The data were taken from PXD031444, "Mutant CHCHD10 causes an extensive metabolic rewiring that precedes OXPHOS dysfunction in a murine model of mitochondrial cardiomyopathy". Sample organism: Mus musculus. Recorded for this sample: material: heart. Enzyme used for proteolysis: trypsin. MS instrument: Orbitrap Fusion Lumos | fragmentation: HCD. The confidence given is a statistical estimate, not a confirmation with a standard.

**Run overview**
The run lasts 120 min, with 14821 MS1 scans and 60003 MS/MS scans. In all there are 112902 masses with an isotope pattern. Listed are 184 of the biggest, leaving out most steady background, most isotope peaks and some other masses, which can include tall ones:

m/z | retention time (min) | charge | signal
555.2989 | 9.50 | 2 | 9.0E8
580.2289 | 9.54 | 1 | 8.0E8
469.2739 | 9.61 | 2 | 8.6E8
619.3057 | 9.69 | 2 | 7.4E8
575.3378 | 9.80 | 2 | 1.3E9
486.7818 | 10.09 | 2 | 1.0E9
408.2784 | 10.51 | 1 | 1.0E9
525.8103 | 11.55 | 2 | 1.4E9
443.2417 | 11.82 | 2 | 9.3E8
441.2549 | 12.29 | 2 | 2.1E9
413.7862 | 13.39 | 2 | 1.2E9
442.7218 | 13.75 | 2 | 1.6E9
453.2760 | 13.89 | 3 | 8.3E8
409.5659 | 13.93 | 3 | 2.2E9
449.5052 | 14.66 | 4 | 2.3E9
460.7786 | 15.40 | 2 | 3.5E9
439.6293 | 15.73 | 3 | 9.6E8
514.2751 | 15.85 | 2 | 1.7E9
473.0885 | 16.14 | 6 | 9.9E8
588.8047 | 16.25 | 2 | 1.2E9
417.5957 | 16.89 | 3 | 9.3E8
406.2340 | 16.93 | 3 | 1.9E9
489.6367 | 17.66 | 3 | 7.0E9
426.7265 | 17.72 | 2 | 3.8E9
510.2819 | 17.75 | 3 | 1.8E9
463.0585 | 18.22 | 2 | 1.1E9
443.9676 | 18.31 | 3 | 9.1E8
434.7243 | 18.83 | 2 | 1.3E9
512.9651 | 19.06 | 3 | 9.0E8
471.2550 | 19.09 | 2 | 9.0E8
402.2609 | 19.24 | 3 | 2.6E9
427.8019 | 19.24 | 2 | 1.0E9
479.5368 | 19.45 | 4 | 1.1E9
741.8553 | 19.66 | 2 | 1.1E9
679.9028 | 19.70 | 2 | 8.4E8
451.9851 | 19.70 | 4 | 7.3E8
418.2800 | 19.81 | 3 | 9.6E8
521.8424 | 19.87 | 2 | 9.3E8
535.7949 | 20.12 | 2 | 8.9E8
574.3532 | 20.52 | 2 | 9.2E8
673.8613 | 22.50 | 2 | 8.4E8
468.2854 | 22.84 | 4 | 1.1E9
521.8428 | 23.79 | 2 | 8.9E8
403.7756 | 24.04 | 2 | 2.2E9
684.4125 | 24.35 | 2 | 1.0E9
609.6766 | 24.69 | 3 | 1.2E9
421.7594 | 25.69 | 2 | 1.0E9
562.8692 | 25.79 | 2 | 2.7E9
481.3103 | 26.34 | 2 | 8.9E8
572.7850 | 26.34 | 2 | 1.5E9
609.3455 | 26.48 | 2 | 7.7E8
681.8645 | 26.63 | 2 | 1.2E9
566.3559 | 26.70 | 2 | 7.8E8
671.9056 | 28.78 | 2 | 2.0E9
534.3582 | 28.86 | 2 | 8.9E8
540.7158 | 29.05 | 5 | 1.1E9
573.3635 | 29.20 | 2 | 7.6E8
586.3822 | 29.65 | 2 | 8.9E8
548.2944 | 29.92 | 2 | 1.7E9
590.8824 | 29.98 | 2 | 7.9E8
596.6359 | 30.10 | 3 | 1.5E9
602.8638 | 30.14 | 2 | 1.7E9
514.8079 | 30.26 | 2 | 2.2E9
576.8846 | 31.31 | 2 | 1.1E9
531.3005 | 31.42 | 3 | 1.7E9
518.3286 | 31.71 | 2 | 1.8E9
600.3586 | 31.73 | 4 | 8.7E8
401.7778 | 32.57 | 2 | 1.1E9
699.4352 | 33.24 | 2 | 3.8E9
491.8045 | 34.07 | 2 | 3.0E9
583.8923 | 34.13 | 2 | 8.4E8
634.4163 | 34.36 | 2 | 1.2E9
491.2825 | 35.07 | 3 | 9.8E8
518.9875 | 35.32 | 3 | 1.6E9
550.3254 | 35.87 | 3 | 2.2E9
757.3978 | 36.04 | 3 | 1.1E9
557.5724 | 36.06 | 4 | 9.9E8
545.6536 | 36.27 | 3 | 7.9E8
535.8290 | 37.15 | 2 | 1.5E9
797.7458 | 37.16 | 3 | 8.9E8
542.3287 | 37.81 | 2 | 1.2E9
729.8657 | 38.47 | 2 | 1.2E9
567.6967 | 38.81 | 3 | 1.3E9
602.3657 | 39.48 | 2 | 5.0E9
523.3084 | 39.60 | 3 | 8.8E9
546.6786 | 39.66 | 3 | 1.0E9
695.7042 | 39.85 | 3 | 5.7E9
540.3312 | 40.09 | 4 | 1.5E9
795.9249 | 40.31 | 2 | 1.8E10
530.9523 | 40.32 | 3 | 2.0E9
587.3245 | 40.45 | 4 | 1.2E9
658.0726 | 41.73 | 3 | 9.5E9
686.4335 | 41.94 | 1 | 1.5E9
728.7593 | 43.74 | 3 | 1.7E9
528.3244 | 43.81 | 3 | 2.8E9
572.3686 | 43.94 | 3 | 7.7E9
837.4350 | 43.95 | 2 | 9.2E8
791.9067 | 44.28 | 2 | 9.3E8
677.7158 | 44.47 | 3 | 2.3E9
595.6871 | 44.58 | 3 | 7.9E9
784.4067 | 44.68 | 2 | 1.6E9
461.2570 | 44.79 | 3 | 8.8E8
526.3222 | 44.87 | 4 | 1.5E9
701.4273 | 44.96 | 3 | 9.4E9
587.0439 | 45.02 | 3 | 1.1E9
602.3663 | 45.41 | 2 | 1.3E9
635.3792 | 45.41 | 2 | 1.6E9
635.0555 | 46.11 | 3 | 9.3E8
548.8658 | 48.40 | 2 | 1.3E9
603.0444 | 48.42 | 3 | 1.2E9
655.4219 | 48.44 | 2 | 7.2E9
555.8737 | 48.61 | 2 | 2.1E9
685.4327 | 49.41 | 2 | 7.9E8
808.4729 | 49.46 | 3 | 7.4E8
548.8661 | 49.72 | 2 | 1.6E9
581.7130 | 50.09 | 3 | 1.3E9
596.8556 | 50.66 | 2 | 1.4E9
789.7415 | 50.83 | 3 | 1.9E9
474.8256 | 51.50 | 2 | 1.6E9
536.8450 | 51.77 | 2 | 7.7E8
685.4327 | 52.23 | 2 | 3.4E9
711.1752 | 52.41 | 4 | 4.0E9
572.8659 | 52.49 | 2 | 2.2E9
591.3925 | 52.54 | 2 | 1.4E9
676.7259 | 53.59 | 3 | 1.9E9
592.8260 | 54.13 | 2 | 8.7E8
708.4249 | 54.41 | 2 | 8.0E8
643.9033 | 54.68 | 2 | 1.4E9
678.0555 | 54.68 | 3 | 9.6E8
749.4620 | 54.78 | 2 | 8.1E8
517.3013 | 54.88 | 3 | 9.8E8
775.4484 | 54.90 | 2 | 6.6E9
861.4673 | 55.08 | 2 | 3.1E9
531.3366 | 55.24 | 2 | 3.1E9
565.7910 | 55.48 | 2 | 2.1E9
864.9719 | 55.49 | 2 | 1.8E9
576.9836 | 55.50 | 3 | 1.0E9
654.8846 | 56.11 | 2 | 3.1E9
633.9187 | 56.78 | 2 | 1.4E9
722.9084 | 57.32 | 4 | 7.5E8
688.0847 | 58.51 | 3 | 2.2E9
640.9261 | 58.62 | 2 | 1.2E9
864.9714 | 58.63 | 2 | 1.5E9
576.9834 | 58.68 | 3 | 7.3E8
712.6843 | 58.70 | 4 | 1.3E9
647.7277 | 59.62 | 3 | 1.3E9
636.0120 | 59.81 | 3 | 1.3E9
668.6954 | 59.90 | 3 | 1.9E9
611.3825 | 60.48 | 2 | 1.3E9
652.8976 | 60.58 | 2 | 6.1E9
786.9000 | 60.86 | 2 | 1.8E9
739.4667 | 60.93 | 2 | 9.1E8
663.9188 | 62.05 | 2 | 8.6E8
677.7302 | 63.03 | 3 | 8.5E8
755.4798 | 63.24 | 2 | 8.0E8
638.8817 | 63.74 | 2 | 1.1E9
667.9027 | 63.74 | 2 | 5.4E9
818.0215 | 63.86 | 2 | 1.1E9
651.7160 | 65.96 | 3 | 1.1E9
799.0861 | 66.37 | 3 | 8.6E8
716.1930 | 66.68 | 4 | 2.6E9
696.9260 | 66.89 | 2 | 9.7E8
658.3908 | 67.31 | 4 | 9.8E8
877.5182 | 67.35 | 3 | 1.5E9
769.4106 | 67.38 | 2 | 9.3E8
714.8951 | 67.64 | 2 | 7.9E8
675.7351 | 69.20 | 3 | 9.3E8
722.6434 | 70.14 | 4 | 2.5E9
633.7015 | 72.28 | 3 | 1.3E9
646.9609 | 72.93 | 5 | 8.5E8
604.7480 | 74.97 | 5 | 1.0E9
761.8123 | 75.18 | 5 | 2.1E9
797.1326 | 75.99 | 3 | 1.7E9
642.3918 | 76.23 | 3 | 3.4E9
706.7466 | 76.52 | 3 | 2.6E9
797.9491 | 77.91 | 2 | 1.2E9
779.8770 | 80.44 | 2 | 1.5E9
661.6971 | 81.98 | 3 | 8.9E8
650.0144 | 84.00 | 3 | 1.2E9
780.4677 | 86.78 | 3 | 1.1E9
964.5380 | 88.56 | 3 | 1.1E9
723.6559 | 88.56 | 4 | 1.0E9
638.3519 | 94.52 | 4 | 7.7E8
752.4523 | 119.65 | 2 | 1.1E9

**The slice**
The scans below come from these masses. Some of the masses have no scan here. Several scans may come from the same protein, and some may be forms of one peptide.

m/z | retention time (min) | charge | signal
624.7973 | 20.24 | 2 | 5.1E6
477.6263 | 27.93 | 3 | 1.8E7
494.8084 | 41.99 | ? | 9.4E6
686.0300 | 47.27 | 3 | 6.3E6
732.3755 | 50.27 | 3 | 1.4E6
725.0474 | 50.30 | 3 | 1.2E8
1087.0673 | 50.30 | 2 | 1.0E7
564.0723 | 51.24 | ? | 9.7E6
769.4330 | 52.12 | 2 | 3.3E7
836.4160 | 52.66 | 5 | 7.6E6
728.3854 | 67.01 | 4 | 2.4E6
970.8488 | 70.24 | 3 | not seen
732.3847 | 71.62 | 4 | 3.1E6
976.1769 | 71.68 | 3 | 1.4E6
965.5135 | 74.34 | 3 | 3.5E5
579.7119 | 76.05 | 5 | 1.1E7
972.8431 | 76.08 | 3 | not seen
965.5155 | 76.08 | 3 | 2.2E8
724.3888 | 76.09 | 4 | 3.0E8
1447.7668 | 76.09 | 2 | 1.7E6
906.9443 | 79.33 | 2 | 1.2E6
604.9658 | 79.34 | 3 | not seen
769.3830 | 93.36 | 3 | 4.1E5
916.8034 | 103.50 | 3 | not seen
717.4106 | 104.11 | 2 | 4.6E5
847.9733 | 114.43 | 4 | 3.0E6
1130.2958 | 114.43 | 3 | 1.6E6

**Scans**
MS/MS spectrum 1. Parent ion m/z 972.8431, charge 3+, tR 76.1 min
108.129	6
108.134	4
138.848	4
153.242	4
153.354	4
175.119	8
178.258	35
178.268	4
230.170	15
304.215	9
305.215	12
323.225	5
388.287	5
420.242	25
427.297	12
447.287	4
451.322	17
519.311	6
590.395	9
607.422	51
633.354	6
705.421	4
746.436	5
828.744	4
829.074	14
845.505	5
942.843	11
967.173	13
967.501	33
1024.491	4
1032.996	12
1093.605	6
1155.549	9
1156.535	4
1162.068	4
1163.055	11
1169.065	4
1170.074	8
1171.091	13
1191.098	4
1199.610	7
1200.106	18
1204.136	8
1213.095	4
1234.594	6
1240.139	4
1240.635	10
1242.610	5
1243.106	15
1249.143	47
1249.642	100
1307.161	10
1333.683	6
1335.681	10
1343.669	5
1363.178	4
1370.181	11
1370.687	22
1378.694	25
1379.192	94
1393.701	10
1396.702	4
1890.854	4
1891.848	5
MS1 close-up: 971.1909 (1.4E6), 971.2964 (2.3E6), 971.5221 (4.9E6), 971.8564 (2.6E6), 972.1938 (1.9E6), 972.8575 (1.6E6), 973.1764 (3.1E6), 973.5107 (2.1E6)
Top candidate: not identified

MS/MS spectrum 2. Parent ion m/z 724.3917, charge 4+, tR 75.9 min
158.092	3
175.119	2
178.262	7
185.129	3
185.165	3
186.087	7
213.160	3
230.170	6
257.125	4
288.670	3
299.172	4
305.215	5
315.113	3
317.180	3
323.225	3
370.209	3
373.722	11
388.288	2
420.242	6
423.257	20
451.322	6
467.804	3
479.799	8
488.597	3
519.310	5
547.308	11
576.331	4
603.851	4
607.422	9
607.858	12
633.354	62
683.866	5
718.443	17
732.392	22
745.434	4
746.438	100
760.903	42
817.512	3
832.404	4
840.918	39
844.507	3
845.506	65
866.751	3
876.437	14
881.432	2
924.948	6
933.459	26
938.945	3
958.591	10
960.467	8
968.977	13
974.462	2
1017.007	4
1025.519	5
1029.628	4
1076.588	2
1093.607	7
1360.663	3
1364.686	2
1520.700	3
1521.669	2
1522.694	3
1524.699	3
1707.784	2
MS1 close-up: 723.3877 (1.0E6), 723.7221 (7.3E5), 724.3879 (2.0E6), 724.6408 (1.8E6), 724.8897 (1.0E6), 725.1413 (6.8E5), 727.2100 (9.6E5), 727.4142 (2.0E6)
Top candidate: (tmtpro)-DVGGIVLANAC(cam)GPC(cam)IGQWDRK(tmtpro)
Assignment confidence: almost certain
Not ruled out: none
Peak labels: 158.092 = AN-CO internal, 185.129 = LA internal, 185.165 = IV-CO internal, 186.087 = AN internal, 213.160 = IV internal, 257.125 = ANA internal, 299.172 = LAN internal, 305.215 = whole tag, 315.113 = C(cam)GP internal, 370.209 = LANA internal, 420.242 = b1, 451.322 = y1, 488.597 = y9^3, 519.310 = b2, 547.308 = y6^2, 576.331 = b3, 603.851 = y7^2, 607.422 = y2, 633.354 = b4, 683.866 = y8^2, 718.443 = a5, 732.392 = y9^2, 746.438 = b5, 760.903 = y10^2, 817.512 = a6, 832.404 = y11-NH3^2, 840.918 = y11^2, 845.506 = b6, 876.437 = y12^2, 924.948 = y13-NH3^2, 933.459 = y13^2, 958.591 = b7, 960.467 = y14-NH3^2, 968.977 = y14^2, 1017.007 = y15-NH3^2, 1025.519 = y15^2, 1029.628 = b8, 1076.588 = y6-NH3, 1093.607 = y6

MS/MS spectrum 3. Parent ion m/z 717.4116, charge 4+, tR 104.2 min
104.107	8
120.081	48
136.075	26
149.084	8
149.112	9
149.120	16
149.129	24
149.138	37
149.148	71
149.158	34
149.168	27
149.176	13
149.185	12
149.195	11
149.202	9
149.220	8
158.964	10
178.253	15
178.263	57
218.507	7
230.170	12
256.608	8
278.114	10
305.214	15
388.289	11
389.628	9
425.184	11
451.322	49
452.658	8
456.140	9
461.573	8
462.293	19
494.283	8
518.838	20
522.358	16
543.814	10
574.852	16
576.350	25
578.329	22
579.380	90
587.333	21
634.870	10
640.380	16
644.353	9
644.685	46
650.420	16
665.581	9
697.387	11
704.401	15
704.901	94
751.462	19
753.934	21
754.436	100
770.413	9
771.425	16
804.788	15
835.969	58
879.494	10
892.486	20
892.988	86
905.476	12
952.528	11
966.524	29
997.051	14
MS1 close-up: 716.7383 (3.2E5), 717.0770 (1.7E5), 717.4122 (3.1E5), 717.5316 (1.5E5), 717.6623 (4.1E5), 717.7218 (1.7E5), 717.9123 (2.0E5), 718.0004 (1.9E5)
Top candidate: (tmtpro)-AK(tmtpro)DIN(deam)QEVYNFLATAGAK(tmtpro)
Assignment confidence: highly likely
Not ruled out: none
Peak labels: 120.081 = imm F, 136.075 = imm Y, 278.114 = YN internal, 305.214 = whole tag, 425.184 = YNF internal, 451.322 = y1, 462.293 = b3^2, 518.838 = b4^2, 522.358 = y2, 576.350 = b5^2, 579.380 = y3, 640.380 = b6^2, 650.420 = y4, 704.901 = b7^2, 751.462 = y5, 754.436 = b8^2, 835.969 = b9^2, 892.988 = b10^2, 966.524 = b11^2

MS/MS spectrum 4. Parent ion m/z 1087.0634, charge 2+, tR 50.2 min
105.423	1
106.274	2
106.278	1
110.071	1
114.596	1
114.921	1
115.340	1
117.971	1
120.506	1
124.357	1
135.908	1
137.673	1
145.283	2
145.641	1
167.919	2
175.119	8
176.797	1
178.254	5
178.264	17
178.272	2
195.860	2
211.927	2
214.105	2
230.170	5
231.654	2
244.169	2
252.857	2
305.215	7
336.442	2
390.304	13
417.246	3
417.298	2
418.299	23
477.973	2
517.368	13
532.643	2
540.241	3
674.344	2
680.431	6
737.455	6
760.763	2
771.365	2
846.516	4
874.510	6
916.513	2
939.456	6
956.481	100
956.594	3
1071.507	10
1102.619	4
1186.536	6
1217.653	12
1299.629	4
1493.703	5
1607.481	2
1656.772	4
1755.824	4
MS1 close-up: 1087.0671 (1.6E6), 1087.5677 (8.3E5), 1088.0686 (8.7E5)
Top candidate: (tmtpro)-IVYGHLDDPANQEIER
Assignment confidence: almost certain
Not ruled out: none
Peak labels: 110.071 = imm H, 175.119 = y1, 305.215 = whole tag, 390.304 = a1, 417.246 = y3, 418.299 = b1, 517.368 = b2, 540.241 = PANQE internal, 674.344 = y5, 680.431 = b3, 737.455 = b4, 771.365 = y6-NH3, 846.516 = a5, 874.510 = b5, 939.456 = y8-NH3, 956.481 = y8, 1071.507 = y9, 1102.619 = b7, 1186.536 = y10, 1217.653 = b8, 1299.629 = y11, 1493.703 = y13, 1656.772 = y14, 1755.824 = y15

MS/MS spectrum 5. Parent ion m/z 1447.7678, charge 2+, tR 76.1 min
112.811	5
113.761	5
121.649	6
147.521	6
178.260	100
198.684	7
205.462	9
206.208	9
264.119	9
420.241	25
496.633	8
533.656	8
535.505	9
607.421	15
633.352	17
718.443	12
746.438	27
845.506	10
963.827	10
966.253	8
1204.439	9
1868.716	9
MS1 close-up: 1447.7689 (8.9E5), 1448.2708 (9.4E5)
Same neutral mass as scan 2, in a different charge state and at about the same time. Shared peaks include scan 2's b1, b4, b5, b6 and y2.
Top candidate: (tmtpro)-DVGGIVLANAC(cam)GPC(cam)IGQWDRK(tmtpro)
Assignment confidence: highly likely
Not ruled out: none
Peak labels: 420.241 = b1, 607.421 = y2, 633.352 = b4, 718.443 = a5, 746.438 = b5, 845.506 = b6

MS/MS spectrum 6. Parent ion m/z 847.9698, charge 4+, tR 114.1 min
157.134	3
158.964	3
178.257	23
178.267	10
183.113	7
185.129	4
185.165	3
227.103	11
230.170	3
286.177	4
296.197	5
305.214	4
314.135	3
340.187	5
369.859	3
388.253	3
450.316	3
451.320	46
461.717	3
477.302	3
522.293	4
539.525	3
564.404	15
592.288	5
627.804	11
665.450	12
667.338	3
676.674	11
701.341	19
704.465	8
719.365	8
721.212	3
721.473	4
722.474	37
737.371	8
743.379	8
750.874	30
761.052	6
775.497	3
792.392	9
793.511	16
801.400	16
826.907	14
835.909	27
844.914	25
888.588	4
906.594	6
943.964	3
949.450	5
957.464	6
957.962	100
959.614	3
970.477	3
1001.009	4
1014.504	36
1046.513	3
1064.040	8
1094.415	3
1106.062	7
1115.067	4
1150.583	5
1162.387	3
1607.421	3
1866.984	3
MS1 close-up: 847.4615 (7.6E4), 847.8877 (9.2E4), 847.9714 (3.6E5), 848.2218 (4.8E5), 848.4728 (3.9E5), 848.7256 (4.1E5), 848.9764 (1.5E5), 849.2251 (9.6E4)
Top candidate: (tmtpro)-NDANPETHAFVTSPEIVTALAIAGTLK(tmtpro)
Assignment confidence: almost certain
Not ruled out: none
Peak labels: 157.134 = AL-CO internal, 185.129 = AL internal, 227.103 = PE internal, 286.177 = TAL internal, 305.214 = whole tag, 314.135 = SPE internal, 340.187 = PEI internal, 388.253 = y5-H2O^2, 451.320 = y1, 564.404 = y2, 592.288 = b8^2, 627.804 = b9^2, 665.450 = y3, 701.341 = b10^2, 704.465 = y4-H2O, 719.365 = b4, 722.474 = y4, 750.874 = b11^2, 775.497 = y5-H2O, 792.392 = b12-H2O^2, 793.511 = y5, 801.400 = b12^2, 835.909 = b13-H2O^2, 844.914 = b13^2, 888.588 = y6-H2O, 906.594 = y6, 949.450 = b15-NH3^2, 957.962 = b15^2, 959.614 = y7-H2O, 1014.504 = b16^2, 1046.513 = b7, 1064.040 = b17^2

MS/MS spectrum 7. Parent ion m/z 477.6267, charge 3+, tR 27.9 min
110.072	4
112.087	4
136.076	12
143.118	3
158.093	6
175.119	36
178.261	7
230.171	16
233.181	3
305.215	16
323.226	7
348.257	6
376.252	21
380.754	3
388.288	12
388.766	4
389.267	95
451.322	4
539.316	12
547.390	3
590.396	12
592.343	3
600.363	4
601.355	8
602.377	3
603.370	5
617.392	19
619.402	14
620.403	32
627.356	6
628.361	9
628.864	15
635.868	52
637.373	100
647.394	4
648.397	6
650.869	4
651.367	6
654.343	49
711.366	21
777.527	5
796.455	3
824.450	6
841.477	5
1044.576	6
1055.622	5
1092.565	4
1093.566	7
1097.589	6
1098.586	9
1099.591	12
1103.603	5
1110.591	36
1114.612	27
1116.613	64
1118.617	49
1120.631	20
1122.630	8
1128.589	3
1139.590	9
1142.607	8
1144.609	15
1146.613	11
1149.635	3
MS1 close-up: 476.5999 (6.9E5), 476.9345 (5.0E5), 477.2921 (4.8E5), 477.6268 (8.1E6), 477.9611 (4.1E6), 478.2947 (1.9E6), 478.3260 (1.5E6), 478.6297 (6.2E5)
Top candidate: (tmtpro)-AYTPSK(tmtpro)R
Assignment confidence: about even
Not ruled out: none
Peak labels: 112.087 = imm R-NH3, 136.076 = imm Y, 158.093 = y1-NH3, 175.119 = y1, 305.215 = whole tag, 348.257 = a1, 376.252 = b1, 539.316 = b2, 590.396 = y2-NH3, 796.455 = a5, 824.450 = b5, 1055.622 = y6

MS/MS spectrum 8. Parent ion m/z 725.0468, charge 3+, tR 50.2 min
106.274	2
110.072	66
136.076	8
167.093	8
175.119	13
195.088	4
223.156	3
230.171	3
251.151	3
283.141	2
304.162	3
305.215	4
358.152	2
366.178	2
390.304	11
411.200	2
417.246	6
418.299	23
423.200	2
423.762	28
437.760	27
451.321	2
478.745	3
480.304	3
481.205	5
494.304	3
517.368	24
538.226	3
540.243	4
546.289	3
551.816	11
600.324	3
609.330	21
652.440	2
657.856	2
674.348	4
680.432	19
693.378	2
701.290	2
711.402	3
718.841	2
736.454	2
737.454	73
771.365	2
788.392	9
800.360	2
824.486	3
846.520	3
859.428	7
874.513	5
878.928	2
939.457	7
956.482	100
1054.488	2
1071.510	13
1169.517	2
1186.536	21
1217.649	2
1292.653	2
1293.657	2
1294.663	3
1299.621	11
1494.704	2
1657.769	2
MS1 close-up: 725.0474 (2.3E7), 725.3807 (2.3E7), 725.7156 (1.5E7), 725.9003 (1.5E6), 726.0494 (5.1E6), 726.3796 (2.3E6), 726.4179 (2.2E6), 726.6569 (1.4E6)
The same neutral mass as scan 4, at another charge and at about the same time. The peaks in common include that scan's b8, y1, y3, y5, y8, y9, y10 and y11.
Top candidate: (tmtpro)-IVYGHLDDPANQEIER
Assignment confidence: almost certain
Not ruled out: none
Peak labels: 110.072 = imm H, 136.076 = imm Y, 167.093 = GH-CO internal, 175.119 = y1, 195.088 = GH internal, 223.156 = HL-CO internal, 251.151 = HL internal, 283.141 = PAN internal, 304.162 = y2, 305.215 = whole tag, 358.152 = YGH internal, 366.178 = HLD internal, 390.304 = a1, 411.200 = PANQ internal, 417.246 = y3, 418.299 = b1, 423.200 = GHLD internal, 437.760 = b5^2, 478.745 = y8^2, 481.205 = HLDD internal, 494.304 = b6^2, 517.368 = b2, 540.243 = PANQE internal, 546.289 = y4, 551.816 = b7^2, 600.324 = b8-H2O^2, 609.330 = b8^2, 652.440 = a3, 657.856 = b9^2, 674.348 = y5, 680.432 = b3, 693.378 = b10^2, 718.841 = y12^2, 737.454 = b4, 771.365 = y6-NH3, 788.392 = y6, 846.520 = a5, 859.428 = y7, 874.513 = b5, 939.457 = y8-NH3, 956.482 = y8, 1054.488 = y9-NH3, 1071.510 = y9, 1169.517 = y10-NH3, 1186.536 = y10, 1217.649 = b8, 1299.621 = y11

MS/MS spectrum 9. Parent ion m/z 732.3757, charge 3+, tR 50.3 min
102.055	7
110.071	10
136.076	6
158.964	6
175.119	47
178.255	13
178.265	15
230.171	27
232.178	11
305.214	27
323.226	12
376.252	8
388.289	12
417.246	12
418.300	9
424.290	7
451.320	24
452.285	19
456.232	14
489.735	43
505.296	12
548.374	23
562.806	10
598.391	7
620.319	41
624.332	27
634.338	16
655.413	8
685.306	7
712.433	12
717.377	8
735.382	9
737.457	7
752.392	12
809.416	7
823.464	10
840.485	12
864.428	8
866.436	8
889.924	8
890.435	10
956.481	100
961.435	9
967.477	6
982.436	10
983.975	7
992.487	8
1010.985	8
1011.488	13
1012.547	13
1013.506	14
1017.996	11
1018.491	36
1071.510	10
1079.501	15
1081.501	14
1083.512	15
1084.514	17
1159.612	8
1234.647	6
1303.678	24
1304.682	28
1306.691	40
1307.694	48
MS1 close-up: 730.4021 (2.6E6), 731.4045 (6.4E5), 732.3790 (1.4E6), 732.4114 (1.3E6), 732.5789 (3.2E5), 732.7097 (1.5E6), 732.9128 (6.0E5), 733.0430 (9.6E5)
Top candidate: (tmtpro)-IVYGHLDDPANQEIER and a sodium ion in place of a proton (+21.982 Da), position not fixed by the fragments
Assignment confidence: about even
Not ruled out: none
Peak labels: 102.055 = imm E, 110.071 = imm H, 136.076 = imm Y, 175.119 = y1, 305.214 = whole tag, 417.246 = y3, 418.300 = b1, 562.806 = b7^2, 620.319 = b8^2, 737.457 = b4, 956.481 = y8, 1071.510 = y9

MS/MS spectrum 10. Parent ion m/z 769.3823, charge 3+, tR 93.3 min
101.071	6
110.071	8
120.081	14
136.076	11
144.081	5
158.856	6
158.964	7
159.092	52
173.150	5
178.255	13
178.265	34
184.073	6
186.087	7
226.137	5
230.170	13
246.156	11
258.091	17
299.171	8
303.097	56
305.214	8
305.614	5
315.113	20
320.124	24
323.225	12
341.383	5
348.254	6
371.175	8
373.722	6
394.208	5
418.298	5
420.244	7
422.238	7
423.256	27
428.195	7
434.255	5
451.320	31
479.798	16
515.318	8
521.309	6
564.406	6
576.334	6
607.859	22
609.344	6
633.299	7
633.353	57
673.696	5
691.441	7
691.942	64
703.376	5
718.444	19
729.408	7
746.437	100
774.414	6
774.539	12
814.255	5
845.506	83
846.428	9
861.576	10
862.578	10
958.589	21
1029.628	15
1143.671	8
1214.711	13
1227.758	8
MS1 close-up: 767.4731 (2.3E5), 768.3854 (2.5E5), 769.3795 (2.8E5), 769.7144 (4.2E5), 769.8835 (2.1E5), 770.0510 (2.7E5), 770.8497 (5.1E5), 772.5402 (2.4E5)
Relative to scan 5, this peptide measures about 588.40 Da lighter. Recurring here: that scan's b1, b4, b5 and b6.
Top candidate: (tmtpro)-DVGGIVLANAC(cam)GPC(cam)IGQWD
Assignment confidence: almost certain
Not ruled out: none
Peak labels: 101.071 = imm Q, 159.092 = imm W, 299.171 = LAN internal, 305.214 = whole tag, 315.113 = C(cam)GP internal, 320.124 = y2, 371.175 = PC(cam)I internal, 420.244 = b1, 428.195 = GPC(cam)I internal, 576.334 = b3, 633.353 = b4, 718.444 = a5, 746.437 = b5, 845.506 = b6, 958.589 = b7, 1029.628 = b8, 1143.671 = b9, 1214.711 = b10

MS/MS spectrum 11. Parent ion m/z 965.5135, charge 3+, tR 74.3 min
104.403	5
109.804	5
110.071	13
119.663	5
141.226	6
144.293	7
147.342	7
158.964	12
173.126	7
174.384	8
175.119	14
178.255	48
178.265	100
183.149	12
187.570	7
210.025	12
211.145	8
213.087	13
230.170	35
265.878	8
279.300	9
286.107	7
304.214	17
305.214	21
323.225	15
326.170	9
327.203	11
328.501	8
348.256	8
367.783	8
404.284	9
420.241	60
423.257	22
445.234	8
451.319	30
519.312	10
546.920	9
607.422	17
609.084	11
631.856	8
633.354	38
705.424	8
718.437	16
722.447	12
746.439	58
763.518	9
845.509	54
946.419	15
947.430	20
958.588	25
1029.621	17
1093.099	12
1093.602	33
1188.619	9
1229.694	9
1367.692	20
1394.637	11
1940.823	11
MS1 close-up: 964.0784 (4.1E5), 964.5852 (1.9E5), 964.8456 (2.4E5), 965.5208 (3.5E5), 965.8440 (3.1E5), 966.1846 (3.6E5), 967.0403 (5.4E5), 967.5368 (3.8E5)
The same neutral mass as scan 5, at another charge, but 2 min earlier. The peaks in common include that scan's b1, b4, b5, b6 and y2.
Top candidate: (tmtpro)-DVGGIVLANAC(cam)GPC(cam)IGQWDRK(tmtpro)
Assignment confidence: almost certain
Not ruled out: none
Peak labels: 304.214 = y2^2, 305.214 = whole tag, 327.203 = VGGI internal, 420.241 = b1, 451.319 = y1, 519.312 = b2, 607.422 = y2, 633.354 = b4, 705.424 = y3-NH3, 718.437 = a5, 722.447 = y3, 746.439 = b5, 845.509 = b6, 958.588 = b7, 1029.621 = b8, 1093.602 = y6, 1188.619 = y19^2

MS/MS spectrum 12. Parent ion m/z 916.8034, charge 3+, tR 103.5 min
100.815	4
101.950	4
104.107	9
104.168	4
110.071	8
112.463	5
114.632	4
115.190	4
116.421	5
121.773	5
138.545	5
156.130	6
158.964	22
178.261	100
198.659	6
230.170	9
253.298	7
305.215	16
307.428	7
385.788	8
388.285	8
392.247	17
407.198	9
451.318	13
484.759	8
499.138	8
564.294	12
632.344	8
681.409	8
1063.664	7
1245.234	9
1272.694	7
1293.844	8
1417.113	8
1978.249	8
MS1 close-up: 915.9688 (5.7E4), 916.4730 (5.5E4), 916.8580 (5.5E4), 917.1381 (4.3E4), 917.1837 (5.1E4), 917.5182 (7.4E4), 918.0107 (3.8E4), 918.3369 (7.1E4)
Top candidate: unassigned

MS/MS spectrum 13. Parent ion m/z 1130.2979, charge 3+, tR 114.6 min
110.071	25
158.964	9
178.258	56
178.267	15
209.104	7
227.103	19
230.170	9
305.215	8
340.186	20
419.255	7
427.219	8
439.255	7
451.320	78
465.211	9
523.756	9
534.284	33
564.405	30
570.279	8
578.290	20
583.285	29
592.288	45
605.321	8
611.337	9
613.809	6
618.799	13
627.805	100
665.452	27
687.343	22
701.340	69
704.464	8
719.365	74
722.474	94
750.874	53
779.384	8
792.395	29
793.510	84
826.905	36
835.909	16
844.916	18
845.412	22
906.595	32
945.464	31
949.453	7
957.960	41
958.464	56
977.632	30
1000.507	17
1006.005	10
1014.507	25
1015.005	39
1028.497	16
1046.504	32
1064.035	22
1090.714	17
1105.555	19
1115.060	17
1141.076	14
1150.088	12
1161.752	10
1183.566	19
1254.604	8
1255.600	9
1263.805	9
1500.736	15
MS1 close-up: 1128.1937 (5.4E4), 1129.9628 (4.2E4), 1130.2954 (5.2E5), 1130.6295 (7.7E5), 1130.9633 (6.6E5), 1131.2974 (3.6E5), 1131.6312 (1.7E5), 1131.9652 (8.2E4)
The same neutral mass as scan 6, at another charge. Shared peaks include that scan's b16^2, b17^2, y1, y2, y3, y4, y5 and y6.
Top candidate: (tmtpro)-NDANPETHAFVTSPEIVTALAIAGTLK(tmtpro)
Assignment confidence: almost certain
Not ruled out: none
Peak labels: 110.071 = imm H, 209.104 = HA internal, 227.103 = PE internal, 305.215 = whole tag, 340.186 = PEI internal, 419.255 = b1, 427.219 = SPEI internal, 439.255 = PEIV internal, 451.320 = y1, 465.211 = PETH internal, 534.284 = b2, 564.405 = y2, 583.285 = b8-H2O^2, 592.288 = b8^2, 605.321 = b3, 611.337 = PEIVTA internal, 618.799 = b9-H2O^2, 627.805 = b9^2, 665.452 = y3, 701.340 = b10^2, 704.464 = y4-H2O, 719.365 = b4, 722.474 = y4, 750.874 = b11^2, 792.395 = b12-H2O^2, 793.510 = y5, 835.909 = b13-H2O^2, 844.916 = b13^2, 845.412 = b13^2 isotope, 906.595 = y6, 945.464 = b6, 949.453 = b15-NH3^2, 957.960 = b15^2, 958.464 = b15^2 isotope, 977.632 = y7, 1014.507 = b16^2, 1015.005 = b16^2 isotope, 1028.497 = b7-H2O, 1046.504 = b7, 1064.035 = b17^2, 1090.714 = y8, 1105.555 = b18-H2O^2, 1141.076 = b19-H2O^2, 1150.088 = b19^2, 1161.752 = y9, 1183.566 = b8, 1254.604 = b9, 1255.600 = b9 isotope, 1500.736 = b11

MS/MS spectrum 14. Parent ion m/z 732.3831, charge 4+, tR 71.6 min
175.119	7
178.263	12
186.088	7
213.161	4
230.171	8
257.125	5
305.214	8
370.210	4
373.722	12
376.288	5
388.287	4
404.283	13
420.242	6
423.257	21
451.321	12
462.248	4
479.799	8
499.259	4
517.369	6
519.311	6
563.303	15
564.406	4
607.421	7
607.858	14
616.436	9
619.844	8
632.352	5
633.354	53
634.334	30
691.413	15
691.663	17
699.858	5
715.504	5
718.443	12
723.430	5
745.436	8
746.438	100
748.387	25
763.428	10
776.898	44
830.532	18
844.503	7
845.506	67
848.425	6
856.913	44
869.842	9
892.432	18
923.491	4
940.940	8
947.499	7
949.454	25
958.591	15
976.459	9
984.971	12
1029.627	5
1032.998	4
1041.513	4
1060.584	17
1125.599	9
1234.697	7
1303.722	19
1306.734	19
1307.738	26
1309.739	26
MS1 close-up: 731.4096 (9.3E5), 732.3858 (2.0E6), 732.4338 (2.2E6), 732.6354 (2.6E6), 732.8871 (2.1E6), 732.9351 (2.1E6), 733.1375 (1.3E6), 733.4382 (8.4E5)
Relative to scan 2, this peptide measures about 31.97 Da heavier. The peaks in common include scan 2's b2, b4, b5, b6, b7, b8, y1 and y2. Shifted by that mass, divided by the ion's charge: scan 2's y6^2 to 563.303, y7^2 to 619.844, y8^2 to 699.858, y9^2 to 748.387, y9^3 to 499.259.
Top candidate: (tmtpro)-DVGGIVLANAC(cam)GPC(cam)IGQW(diox)DRK(tmtpro)
Assignment confidence: highly likely
Not ruled out: none
Peak labels: 186.088 = AN internal, 213.161 = IV internal, 257.125 = ANA internal, 305.214 = whole tag, 370.210 = LANA internal, 420.242 = b1, 451.321 = y1, 462.248 = y4-NH3^2, 499.259 = y9^3, 519.311 = b2, 563.303 = y6^2, 607.421 = y2, 619.844 = y7^2, 633.354 = b4, 699.858 = y8^2, 718.443 = a5, 746.438 = b5, 748.387 = y9^2, 776.898 = y10^2, 845.506 = b6, 856.913 = y11^2, 892.432 = y12^2, 923.491 = y4-NH3, 940.940 = y13-NH3^2, 949.454 = y13^2, 958.591 = b7, 976.459 = y14-NH3^2, 984.971 = y14^2, 1029.627 = b8, 1032.998 = y15-NH3^2, 1041.513 = y15^2, 1125.599 = y6

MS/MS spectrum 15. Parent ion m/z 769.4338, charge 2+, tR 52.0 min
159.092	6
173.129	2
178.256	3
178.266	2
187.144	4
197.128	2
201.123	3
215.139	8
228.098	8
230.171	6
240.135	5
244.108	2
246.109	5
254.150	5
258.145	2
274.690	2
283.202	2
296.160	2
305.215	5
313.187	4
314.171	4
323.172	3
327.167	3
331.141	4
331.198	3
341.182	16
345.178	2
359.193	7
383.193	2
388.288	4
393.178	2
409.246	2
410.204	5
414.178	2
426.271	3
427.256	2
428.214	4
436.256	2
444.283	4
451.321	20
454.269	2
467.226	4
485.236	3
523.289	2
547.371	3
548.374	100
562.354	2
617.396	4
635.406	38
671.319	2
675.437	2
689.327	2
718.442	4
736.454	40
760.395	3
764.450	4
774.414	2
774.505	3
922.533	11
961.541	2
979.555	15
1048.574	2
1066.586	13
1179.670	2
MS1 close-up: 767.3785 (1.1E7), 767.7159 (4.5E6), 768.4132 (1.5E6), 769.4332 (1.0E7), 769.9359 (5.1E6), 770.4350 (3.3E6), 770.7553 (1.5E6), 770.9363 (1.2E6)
Top candidate: LTGSLSGWTSPK(tmtpro)
Assignment confidence: almost certain
Not ruled out: none
Peak labels: 159.092 = imm W, 173.129 = SL-CO internal, 187.144 = a2, 197.128 = b2-H2O, 201.123 = SL internal, 215.139 = b2, 228.098 = TGS-H2O internal, 240.135 = GSL-H2O internal, 244.108 = GW internal, 246.109 = TGS internal, 254.150 = b3-H2O, 258.145 = GSL internal, 305.215 = whole tag, 331.141 = SGW internal, 331.198 = a4, 341.182 = b4-H2O, 345.178 = GSLS internal, 359.193 = b4, 451.321 = y1, 454.269 = b5-H2O, 548.374 = y2, 617.396 = y3-H2O, 635.406 = y3, 718.442 = y4-H2O, 736.454 = y4, 922.533 = y5, 961.541 = y6-H2O, 979.555 = y6, 1048.574 = y7-H2O, 1066.586 = y7, 1179.670 = y8

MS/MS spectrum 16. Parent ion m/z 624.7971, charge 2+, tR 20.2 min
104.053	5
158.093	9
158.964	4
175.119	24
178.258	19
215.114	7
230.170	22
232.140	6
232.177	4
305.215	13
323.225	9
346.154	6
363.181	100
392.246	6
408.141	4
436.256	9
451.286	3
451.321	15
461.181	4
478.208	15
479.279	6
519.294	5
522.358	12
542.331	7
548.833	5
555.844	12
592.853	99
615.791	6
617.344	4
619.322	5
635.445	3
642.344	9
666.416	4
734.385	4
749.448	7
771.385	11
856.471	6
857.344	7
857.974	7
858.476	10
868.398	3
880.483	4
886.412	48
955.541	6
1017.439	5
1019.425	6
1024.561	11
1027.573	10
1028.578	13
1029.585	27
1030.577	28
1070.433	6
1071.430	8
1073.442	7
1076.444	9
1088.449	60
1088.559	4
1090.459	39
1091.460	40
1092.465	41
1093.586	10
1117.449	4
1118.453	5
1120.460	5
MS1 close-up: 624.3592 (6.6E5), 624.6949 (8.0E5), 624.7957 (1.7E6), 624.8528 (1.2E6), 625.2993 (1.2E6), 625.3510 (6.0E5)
Top candidate: (tmtpro)-SSYEDMGR
Assignment confidence: almost certain
Not ruled out: none
Peak labels: 104.053 = imm M, 158.093 = y1-NH3, 175.119 = y1, 215.114 = y2-NH3, 232.140 = y2, 305.215 = whole tag, 346.154 = y3-NH3, 363.181 = y3, 392.246 = b1, 408.141 = YED internal, 451.286 = a2, 461.181 = y4-NH3, 478.208 = y4, 479.279 = b2, 615.791 = precursor-H2O^2, 642.344 = b3, 771.385 = b4, 857.344 = y7, 868.398 = b5-H2O, 886.412 = b5

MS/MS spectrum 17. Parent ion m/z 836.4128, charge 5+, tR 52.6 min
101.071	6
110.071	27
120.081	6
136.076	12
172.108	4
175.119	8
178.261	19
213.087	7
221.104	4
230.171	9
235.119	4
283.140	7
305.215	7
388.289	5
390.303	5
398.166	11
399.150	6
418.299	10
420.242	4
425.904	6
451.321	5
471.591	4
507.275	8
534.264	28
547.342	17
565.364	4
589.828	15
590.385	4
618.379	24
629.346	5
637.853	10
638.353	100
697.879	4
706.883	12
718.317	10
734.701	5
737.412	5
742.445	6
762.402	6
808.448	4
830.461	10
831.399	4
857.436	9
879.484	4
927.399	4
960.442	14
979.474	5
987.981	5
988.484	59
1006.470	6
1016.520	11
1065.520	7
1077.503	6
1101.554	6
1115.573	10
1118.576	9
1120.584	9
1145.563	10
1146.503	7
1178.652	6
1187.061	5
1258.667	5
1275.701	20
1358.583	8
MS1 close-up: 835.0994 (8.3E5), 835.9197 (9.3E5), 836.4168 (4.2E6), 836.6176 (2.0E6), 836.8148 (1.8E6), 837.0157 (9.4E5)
Top candidate: (tmtpro)-LEAPDADELPRSDFDPGQDTYQHPPK(tmtpro)DSSGQR picked at isotope +1
Assignment confidence: highly likely
Not ruled out: none
Peak labels: 101.071 = imm Q, 110.071 = imm H, 120.081 = imm F, 136.076 = imm Y, 175.119 = y1, 213.087 = PD internal, 235.119 = HP internal, 283.140 = PGQ internal, 305.215 = whole tag, 390.303 = a1, 398.166 = DPGQ internal, 399.150 = PDAD internal, 418.299 = b1, 425.904 = y9^3, 471.591 = y10^3, 534.264 = y5, 547.342 = b2, 589.828 = y8^2, 590.385 = a3, 618.379 = b3, 629.346 = y9-H2O^2, 638.353 = y9^2, 697.879 = y10-H2O^2, 706.883 = y10^2, 718.317 = PRSDFD internal, 734.701 = y17^3, 742.445 = PPK(tmtpro)D internal, 762.402 = y11-NH3^2, 830.461 = b5, 857.436 = b13^2, 979.474 = b15-H2O^2, 988.484 = b15^2, 1016.520 = b7, 1065.520 = b17^2, 1101.554 = y17^2, 1145.563 = b8, 1178.652 = y8, 1187.061 = b19^2, 1275.701 = y9

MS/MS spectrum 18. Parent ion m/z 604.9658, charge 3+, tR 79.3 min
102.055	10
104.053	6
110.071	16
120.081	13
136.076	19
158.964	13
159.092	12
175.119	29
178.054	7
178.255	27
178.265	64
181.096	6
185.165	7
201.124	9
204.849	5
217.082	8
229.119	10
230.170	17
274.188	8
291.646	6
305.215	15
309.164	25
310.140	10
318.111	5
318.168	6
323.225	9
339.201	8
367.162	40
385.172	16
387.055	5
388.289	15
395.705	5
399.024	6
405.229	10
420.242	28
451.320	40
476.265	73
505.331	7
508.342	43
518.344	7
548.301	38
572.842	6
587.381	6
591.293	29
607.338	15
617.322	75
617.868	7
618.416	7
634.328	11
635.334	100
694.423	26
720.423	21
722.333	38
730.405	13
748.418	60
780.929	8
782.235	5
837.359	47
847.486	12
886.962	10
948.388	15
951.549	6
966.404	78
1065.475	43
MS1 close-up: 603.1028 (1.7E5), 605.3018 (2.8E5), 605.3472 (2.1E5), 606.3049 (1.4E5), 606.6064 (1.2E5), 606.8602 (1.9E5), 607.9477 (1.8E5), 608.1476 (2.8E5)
Top candidate: (tmtpro)-DQSLVEDMDAMVR
Assignment confidence: almost certain
Not ruled out: none
Peak labels: 102.055 = imm E, 104.053 = imm M, 175.119 = y1, 201.124 = SL internal, 229.119 = VE internal, 274.188 = y2, 305.215 = whole tag, 318.111 = MDA internal, 405.229 = y3, 420.242 = b1, 476.265 = y4, 548.301 = b2, 591.293 = y5, 607.338 = a3, 617.322 = b3-H2O, 635.334 = b3, 720.423 = a4, 722.333 = y6, 730.405 = b4-H2O, 748.418 = b4, 837.359 = y7, 847.486 = b5, 948.388 = y8-H2O, 966.404 = y8, 1065.475 = y9

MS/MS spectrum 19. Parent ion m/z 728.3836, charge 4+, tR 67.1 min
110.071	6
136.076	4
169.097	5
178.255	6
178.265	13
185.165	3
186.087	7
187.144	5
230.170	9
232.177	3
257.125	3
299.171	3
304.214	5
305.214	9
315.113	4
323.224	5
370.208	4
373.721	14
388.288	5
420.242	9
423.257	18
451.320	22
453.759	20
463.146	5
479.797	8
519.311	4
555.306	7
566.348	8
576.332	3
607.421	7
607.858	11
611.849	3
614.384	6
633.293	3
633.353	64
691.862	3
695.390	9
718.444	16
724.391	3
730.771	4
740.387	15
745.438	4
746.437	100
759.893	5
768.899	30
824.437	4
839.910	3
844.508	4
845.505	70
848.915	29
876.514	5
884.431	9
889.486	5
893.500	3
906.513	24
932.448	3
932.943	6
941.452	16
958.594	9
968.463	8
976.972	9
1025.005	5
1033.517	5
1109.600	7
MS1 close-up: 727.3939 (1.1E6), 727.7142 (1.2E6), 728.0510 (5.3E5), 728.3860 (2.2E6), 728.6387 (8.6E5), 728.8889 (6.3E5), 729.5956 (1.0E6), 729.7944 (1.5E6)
Compared with scan 2, the neutral mass is about 15.97 Da heavier. The peaks in common include scan 2's b2, b3, b4, b5, b6, b7, y1 and y2. Moved by the same mass, divided by the ion's charge: that scan's y7^2 to 611.849, y8^2 to 691.862, y9^2 to 740.387, y10^2 to 768.899, y11^2 to 848.915.
Top candidate: (tmtpro)-DVGGIVLANAC(cam)GPC(cam)IGQW(ox)DRK(tmtpro)
Assignment confidence: more likely than not
Not ruled out: none
Peak labels: 186.087 = AN internal, 257.125 = ANA internal, 299.171 = LAN internal, 304.214 = y2^2, 305.214 = whole tag, 315.113 = C(cam)GP internal, 370.208 = LANA internal, 420.242 = b1, 451.320 = y1, 453.759 = y4-H2O^2, 519.311 = b2, 555.306 = y6^2, 576.332 = b3, 607.421 = y2, 611.849 = y7^2, 633.353 = b4, 691.862 = y8^2, 718.444 = a5, 740.387 = y9^2, 746.437 = b5, 759.893 = y10-H2O^2, 768.899 = y10^2, 839.910 = y11-H2O^2, 845.505 = b6, 848.915 = y11^2, 884.431 = y12^2, 906.513 = y4-H2O, 932.448 = y13-H2O^2, 932.943 = y13-NH3^2, 941.452 = y13^2, 958.594 = b7, 968.463 = y14-NH3^2, 976.972 = y14^2, 1025.005 = y15-NH3^2, 1033.517 = y15^2, 1109.600 = y6

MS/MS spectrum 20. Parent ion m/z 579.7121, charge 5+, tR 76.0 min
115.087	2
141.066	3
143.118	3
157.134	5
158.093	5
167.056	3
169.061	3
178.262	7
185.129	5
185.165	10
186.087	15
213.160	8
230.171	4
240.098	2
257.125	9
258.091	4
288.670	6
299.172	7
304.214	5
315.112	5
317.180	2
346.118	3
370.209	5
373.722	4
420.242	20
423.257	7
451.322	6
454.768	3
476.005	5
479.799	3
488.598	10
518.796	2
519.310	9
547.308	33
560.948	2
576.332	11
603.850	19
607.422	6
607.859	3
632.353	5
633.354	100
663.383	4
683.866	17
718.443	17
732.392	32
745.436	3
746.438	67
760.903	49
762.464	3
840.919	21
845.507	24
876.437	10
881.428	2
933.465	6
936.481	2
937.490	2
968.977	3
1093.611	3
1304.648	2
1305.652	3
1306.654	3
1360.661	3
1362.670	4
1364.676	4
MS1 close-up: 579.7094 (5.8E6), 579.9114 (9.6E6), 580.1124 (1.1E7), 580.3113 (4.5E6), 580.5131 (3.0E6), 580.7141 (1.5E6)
The same neutral mass as scan 5, in a different charge state and at about the same time. Shared peaks include scan 5's b1, b4, b5, b6 and y2.
Top candidate: (tmtpro)-DVGGIVLANAC(cam)GPC(cam)IGQWDRK(tmtpro)
Assignment confidence: almost certain
Not ruled out: none
Peak labels: 157.134 = LA-CO internal, 158.093 = AN-CO internal, 185.129 = LA internal, 185.165 = IV-CO internal, 186.087 = AN internal, 213.160 = IV internal, 257.125 = ANA internal, 258.091 = PC(cam) internal, 299.172 = LAN internal, 304.214 = y2^2, 315.112 = C(cam)GP internal, 346.118 = NAC(cam) internal, 370.209 = LANA internal, 420.242 = b1, 451.322 = y1, 454.768 = y4^2, 488.598 = y9^3, 518.796 = y5^2, 519.310 = b2, 547.308 = y6^2, 560.948 = y11^3, 576.332 = b3, 603.850 = y7^2, 607.422 = y2, 633.354 = b4, 683.866 = y8^2, 718.443 = a5, 732.392 = y9^2, 746.438 = b5, 760.903 = y10^2, 840.919 = y11^2, 845.507 = b6, 876.437 = y12^2, 933.465 = y13^2, 968.977 = y14^2, 1093.611 = y6

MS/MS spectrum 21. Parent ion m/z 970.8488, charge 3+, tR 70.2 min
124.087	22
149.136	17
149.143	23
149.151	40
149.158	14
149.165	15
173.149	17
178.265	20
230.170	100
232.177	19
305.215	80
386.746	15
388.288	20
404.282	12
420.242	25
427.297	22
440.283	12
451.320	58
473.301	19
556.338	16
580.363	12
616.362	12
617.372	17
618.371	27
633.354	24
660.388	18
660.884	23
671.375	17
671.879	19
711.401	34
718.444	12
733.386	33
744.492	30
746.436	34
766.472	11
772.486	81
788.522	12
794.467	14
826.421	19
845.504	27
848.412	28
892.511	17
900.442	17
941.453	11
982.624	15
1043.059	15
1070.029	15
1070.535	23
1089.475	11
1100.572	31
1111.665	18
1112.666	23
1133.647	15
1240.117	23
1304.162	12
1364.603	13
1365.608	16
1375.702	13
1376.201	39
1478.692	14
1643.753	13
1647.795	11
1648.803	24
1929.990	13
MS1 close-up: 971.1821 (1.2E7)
Top candidate: (tmtpro)-DVGGIVLANAC(cam)GPC(cam)IGQW(ox)DRK(tmtpro)
Assignment confidence: less likely
Not ruled out: (tmtpro)-DVGGIVLANAC(cam)GP(ox)C(cam)IGQWDRK(tmtpro), less likely
Peak labels (top candidate): 305.215 = whole tag, 420.242 = b1, 451.320 = y1, 633.354 = b4, 718.444 = a5, 746.436 = b5, 845.504 = b6, 941.453 = y13^2

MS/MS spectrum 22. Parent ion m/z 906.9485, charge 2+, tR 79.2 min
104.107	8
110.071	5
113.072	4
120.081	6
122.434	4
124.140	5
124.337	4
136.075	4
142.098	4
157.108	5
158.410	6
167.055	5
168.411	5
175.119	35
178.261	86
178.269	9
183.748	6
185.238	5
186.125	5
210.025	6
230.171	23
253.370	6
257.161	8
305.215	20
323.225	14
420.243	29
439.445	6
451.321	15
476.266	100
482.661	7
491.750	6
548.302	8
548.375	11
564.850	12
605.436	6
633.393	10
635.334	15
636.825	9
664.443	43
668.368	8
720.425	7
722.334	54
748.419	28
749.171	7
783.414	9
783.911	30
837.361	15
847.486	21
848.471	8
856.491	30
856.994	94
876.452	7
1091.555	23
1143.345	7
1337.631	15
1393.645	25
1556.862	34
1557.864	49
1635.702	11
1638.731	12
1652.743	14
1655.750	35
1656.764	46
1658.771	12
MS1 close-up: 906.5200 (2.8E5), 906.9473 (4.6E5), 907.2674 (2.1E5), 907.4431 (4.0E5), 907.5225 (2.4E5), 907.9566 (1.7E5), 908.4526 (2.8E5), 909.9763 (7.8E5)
The same neutral mass as scan 18, at another charge and at about the same time. Recurring here: that scan's b2, b3, b4, b5, y1, y4, y6 and y7.
Top candidate: (tmtpro)-DQSLVEDMDAMVR
Assignment confidence: almost certain
Not ruled out: none
Peak labels: 157.108 = y1-H2O, 175.119 = y1, 257.161 = y2-NH3, 305.215 = whole tag, 420.243 = b1, 476.266 = y4, 548.302 = b2, 635.334 = b3, 720.425 = a4, 722.334 = y6, 748.419 = b4, 837.361 = y7, 847.486 = b5, 1091.555 = b7, 1337.631 = b9, 1393.645 = y12

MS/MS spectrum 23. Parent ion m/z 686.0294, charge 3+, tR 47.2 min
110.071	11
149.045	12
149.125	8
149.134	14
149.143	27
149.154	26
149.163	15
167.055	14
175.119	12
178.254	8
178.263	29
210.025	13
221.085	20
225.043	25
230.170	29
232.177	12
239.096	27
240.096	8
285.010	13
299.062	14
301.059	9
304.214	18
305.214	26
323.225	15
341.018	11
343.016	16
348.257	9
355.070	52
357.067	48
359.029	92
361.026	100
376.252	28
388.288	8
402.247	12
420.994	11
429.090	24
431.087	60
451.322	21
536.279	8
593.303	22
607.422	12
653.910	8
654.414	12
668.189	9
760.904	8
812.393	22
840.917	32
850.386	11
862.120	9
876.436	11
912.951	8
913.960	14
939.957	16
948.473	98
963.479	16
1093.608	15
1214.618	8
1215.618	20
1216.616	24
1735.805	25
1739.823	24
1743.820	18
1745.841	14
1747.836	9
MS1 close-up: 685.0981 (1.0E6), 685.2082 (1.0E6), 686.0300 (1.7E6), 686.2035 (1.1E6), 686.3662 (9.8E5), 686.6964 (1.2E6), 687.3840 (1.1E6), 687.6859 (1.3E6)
Against scan 11, the neutral mass is about 838.45 Da lighter. Shared peaks include scan 11's y1, y2, y2^2 and y6.
Top candidate: (tmtpro)-AC(cam)GPC(cam)IGQWDRK(tmtpro)
Assignment confidence: highly likely
Not ruled out: none
Peak labels: 304.214 = y2^2, 305.214 = whole tag, 348.257 = a1, 376.252 = b1, 451.322 = y1, 536.279 = b2, 593.303 = b3, 607.422 = y2, 760.904 = y10^2, 840.917 = y11^2, 850.386 = b5, 963.479 = b6, 1093.608 = y6

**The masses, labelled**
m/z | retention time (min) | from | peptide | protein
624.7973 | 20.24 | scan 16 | (tmtpro)-SSYEDMGR | Aco2
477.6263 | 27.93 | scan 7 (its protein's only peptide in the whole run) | (tmtpro)-AYTPSK(tmtpro)R (only a guess) | Phip, if the peptide is right (rests on one peptide)
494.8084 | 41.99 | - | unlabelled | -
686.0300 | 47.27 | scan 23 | (tmtpro)-AC(cam)GPC(cam)IGQWDRK(tmtpro) | Aco2
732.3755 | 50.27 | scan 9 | (tmtpro)-IVYGHLDDPANQEIER, carrying a sodium ion in place of a proton (+21.982 Da) at an undetermined site (only a guess) | Aco2, if the peptide is right
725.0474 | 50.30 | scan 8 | (tmtpro)-IVYGHLDDPANQEIER | Aco2
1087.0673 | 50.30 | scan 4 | (tmtpro)-IVYGHLDDPANQEIER | Aco2
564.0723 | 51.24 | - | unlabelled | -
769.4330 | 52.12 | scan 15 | LTGSLSGWTSPK(tmtpro) | Aco2
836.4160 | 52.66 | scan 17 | (tmtpro)-LEAPDADELPRSDFDPGQDTYQHPPK(tmtpro)DSSGQR picked at isotope +1 | Aco2
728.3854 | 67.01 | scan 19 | (tmtpro)-DVGGIVLANAC(cam)GPC(cam)IGQW(ox)DRK(tmtpro) (uncertain) | Aco2, if the peptide is right
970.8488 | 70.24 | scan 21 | (tmtpro)-DVGGIVLANAC(cam)GPC(cam)IGQW(ox)DRK(tmtpro) (only a guess) | Aco2, if the peptide is right
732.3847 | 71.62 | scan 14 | (tmtpro)-DVGGIVLANAC(cam)GPC(cam)IGQW(diox)DRK(tmtpro) | Aco2
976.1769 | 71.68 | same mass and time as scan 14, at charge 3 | (tmtpro)-DVGGIVLANAC(cam)GPC(cam)IGQW(diox)DRK(tmtpro) | Aco2
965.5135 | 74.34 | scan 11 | (tmtpro)-DVGGIVLANAC(cam)GPC(cam)IGQWDRK(tmtpro) | Aco2
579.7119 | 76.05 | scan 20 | (tmtpro)-DVGGIVLANAC(cam)GPC(cam)IGQWDRK(tmtpro) | Aco2
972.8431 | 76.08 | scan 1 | unlabelled | -
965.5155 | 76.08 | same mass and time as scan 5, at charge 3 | (tmtpro)-DVGGIVLANAC(cam)GPC(cam)IGQWDRK(tmtpro) | Aco2
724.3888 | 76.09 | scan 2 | (tmtpro)-DVGGIVLANAC(cam)GPC(cam)IGQWDRK(tmtpro) | Aco2
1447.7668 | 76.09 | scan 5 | (tmtpro)-DVGGIVLANAC(cam)GPC(cam)IGQWDRK(tmtpro) | Aco2
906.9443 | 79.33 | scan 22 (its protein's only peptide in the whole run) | (tmtpro)-DQSLVEDMDAMVR | Plbd2 (rests on one peptide)
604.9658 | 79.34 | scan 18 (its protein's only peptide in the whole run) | (tmtpro)-DQSLVEDMDAMVR | Plbd2 (rests on one peptide)
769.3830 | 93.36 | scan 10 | (tmtpro)-DVGGIVLANAC(cam)GPC(cam)IGQWD | Aco2
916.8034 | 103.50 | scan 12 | unlabelled | -
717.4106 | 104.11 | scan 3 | (tmtpro)-AK(tmtpro)DIN(deam)QEVYNFLATAGAK(tmtpro) | Aco2
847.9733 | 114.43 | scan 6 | (tmtpro)-NDANPETHAFVTSPEIVTALAIAGTLK(tmtpro) | Aco2
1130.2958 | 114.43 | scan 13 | (tmtpro)-NDANPETHAFVTSPEIVTALAIAGTLK(tmtpro) | Aco2

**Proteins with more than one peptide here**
- Scans 2, 3, 4, 5, 6, 8, 10, 11, 13, 14, 15, 16, 17, 20 and 23: 9 peptides of Aconitate hydratase, mitochondrial (Aco2, Q99KI0). These scans cover residues 69-84, 143-160, 234-245, 388-395, 438-458, 480-506 and 524-555 of its 780 residues. Scans 9, 19 and 21 may belong here too.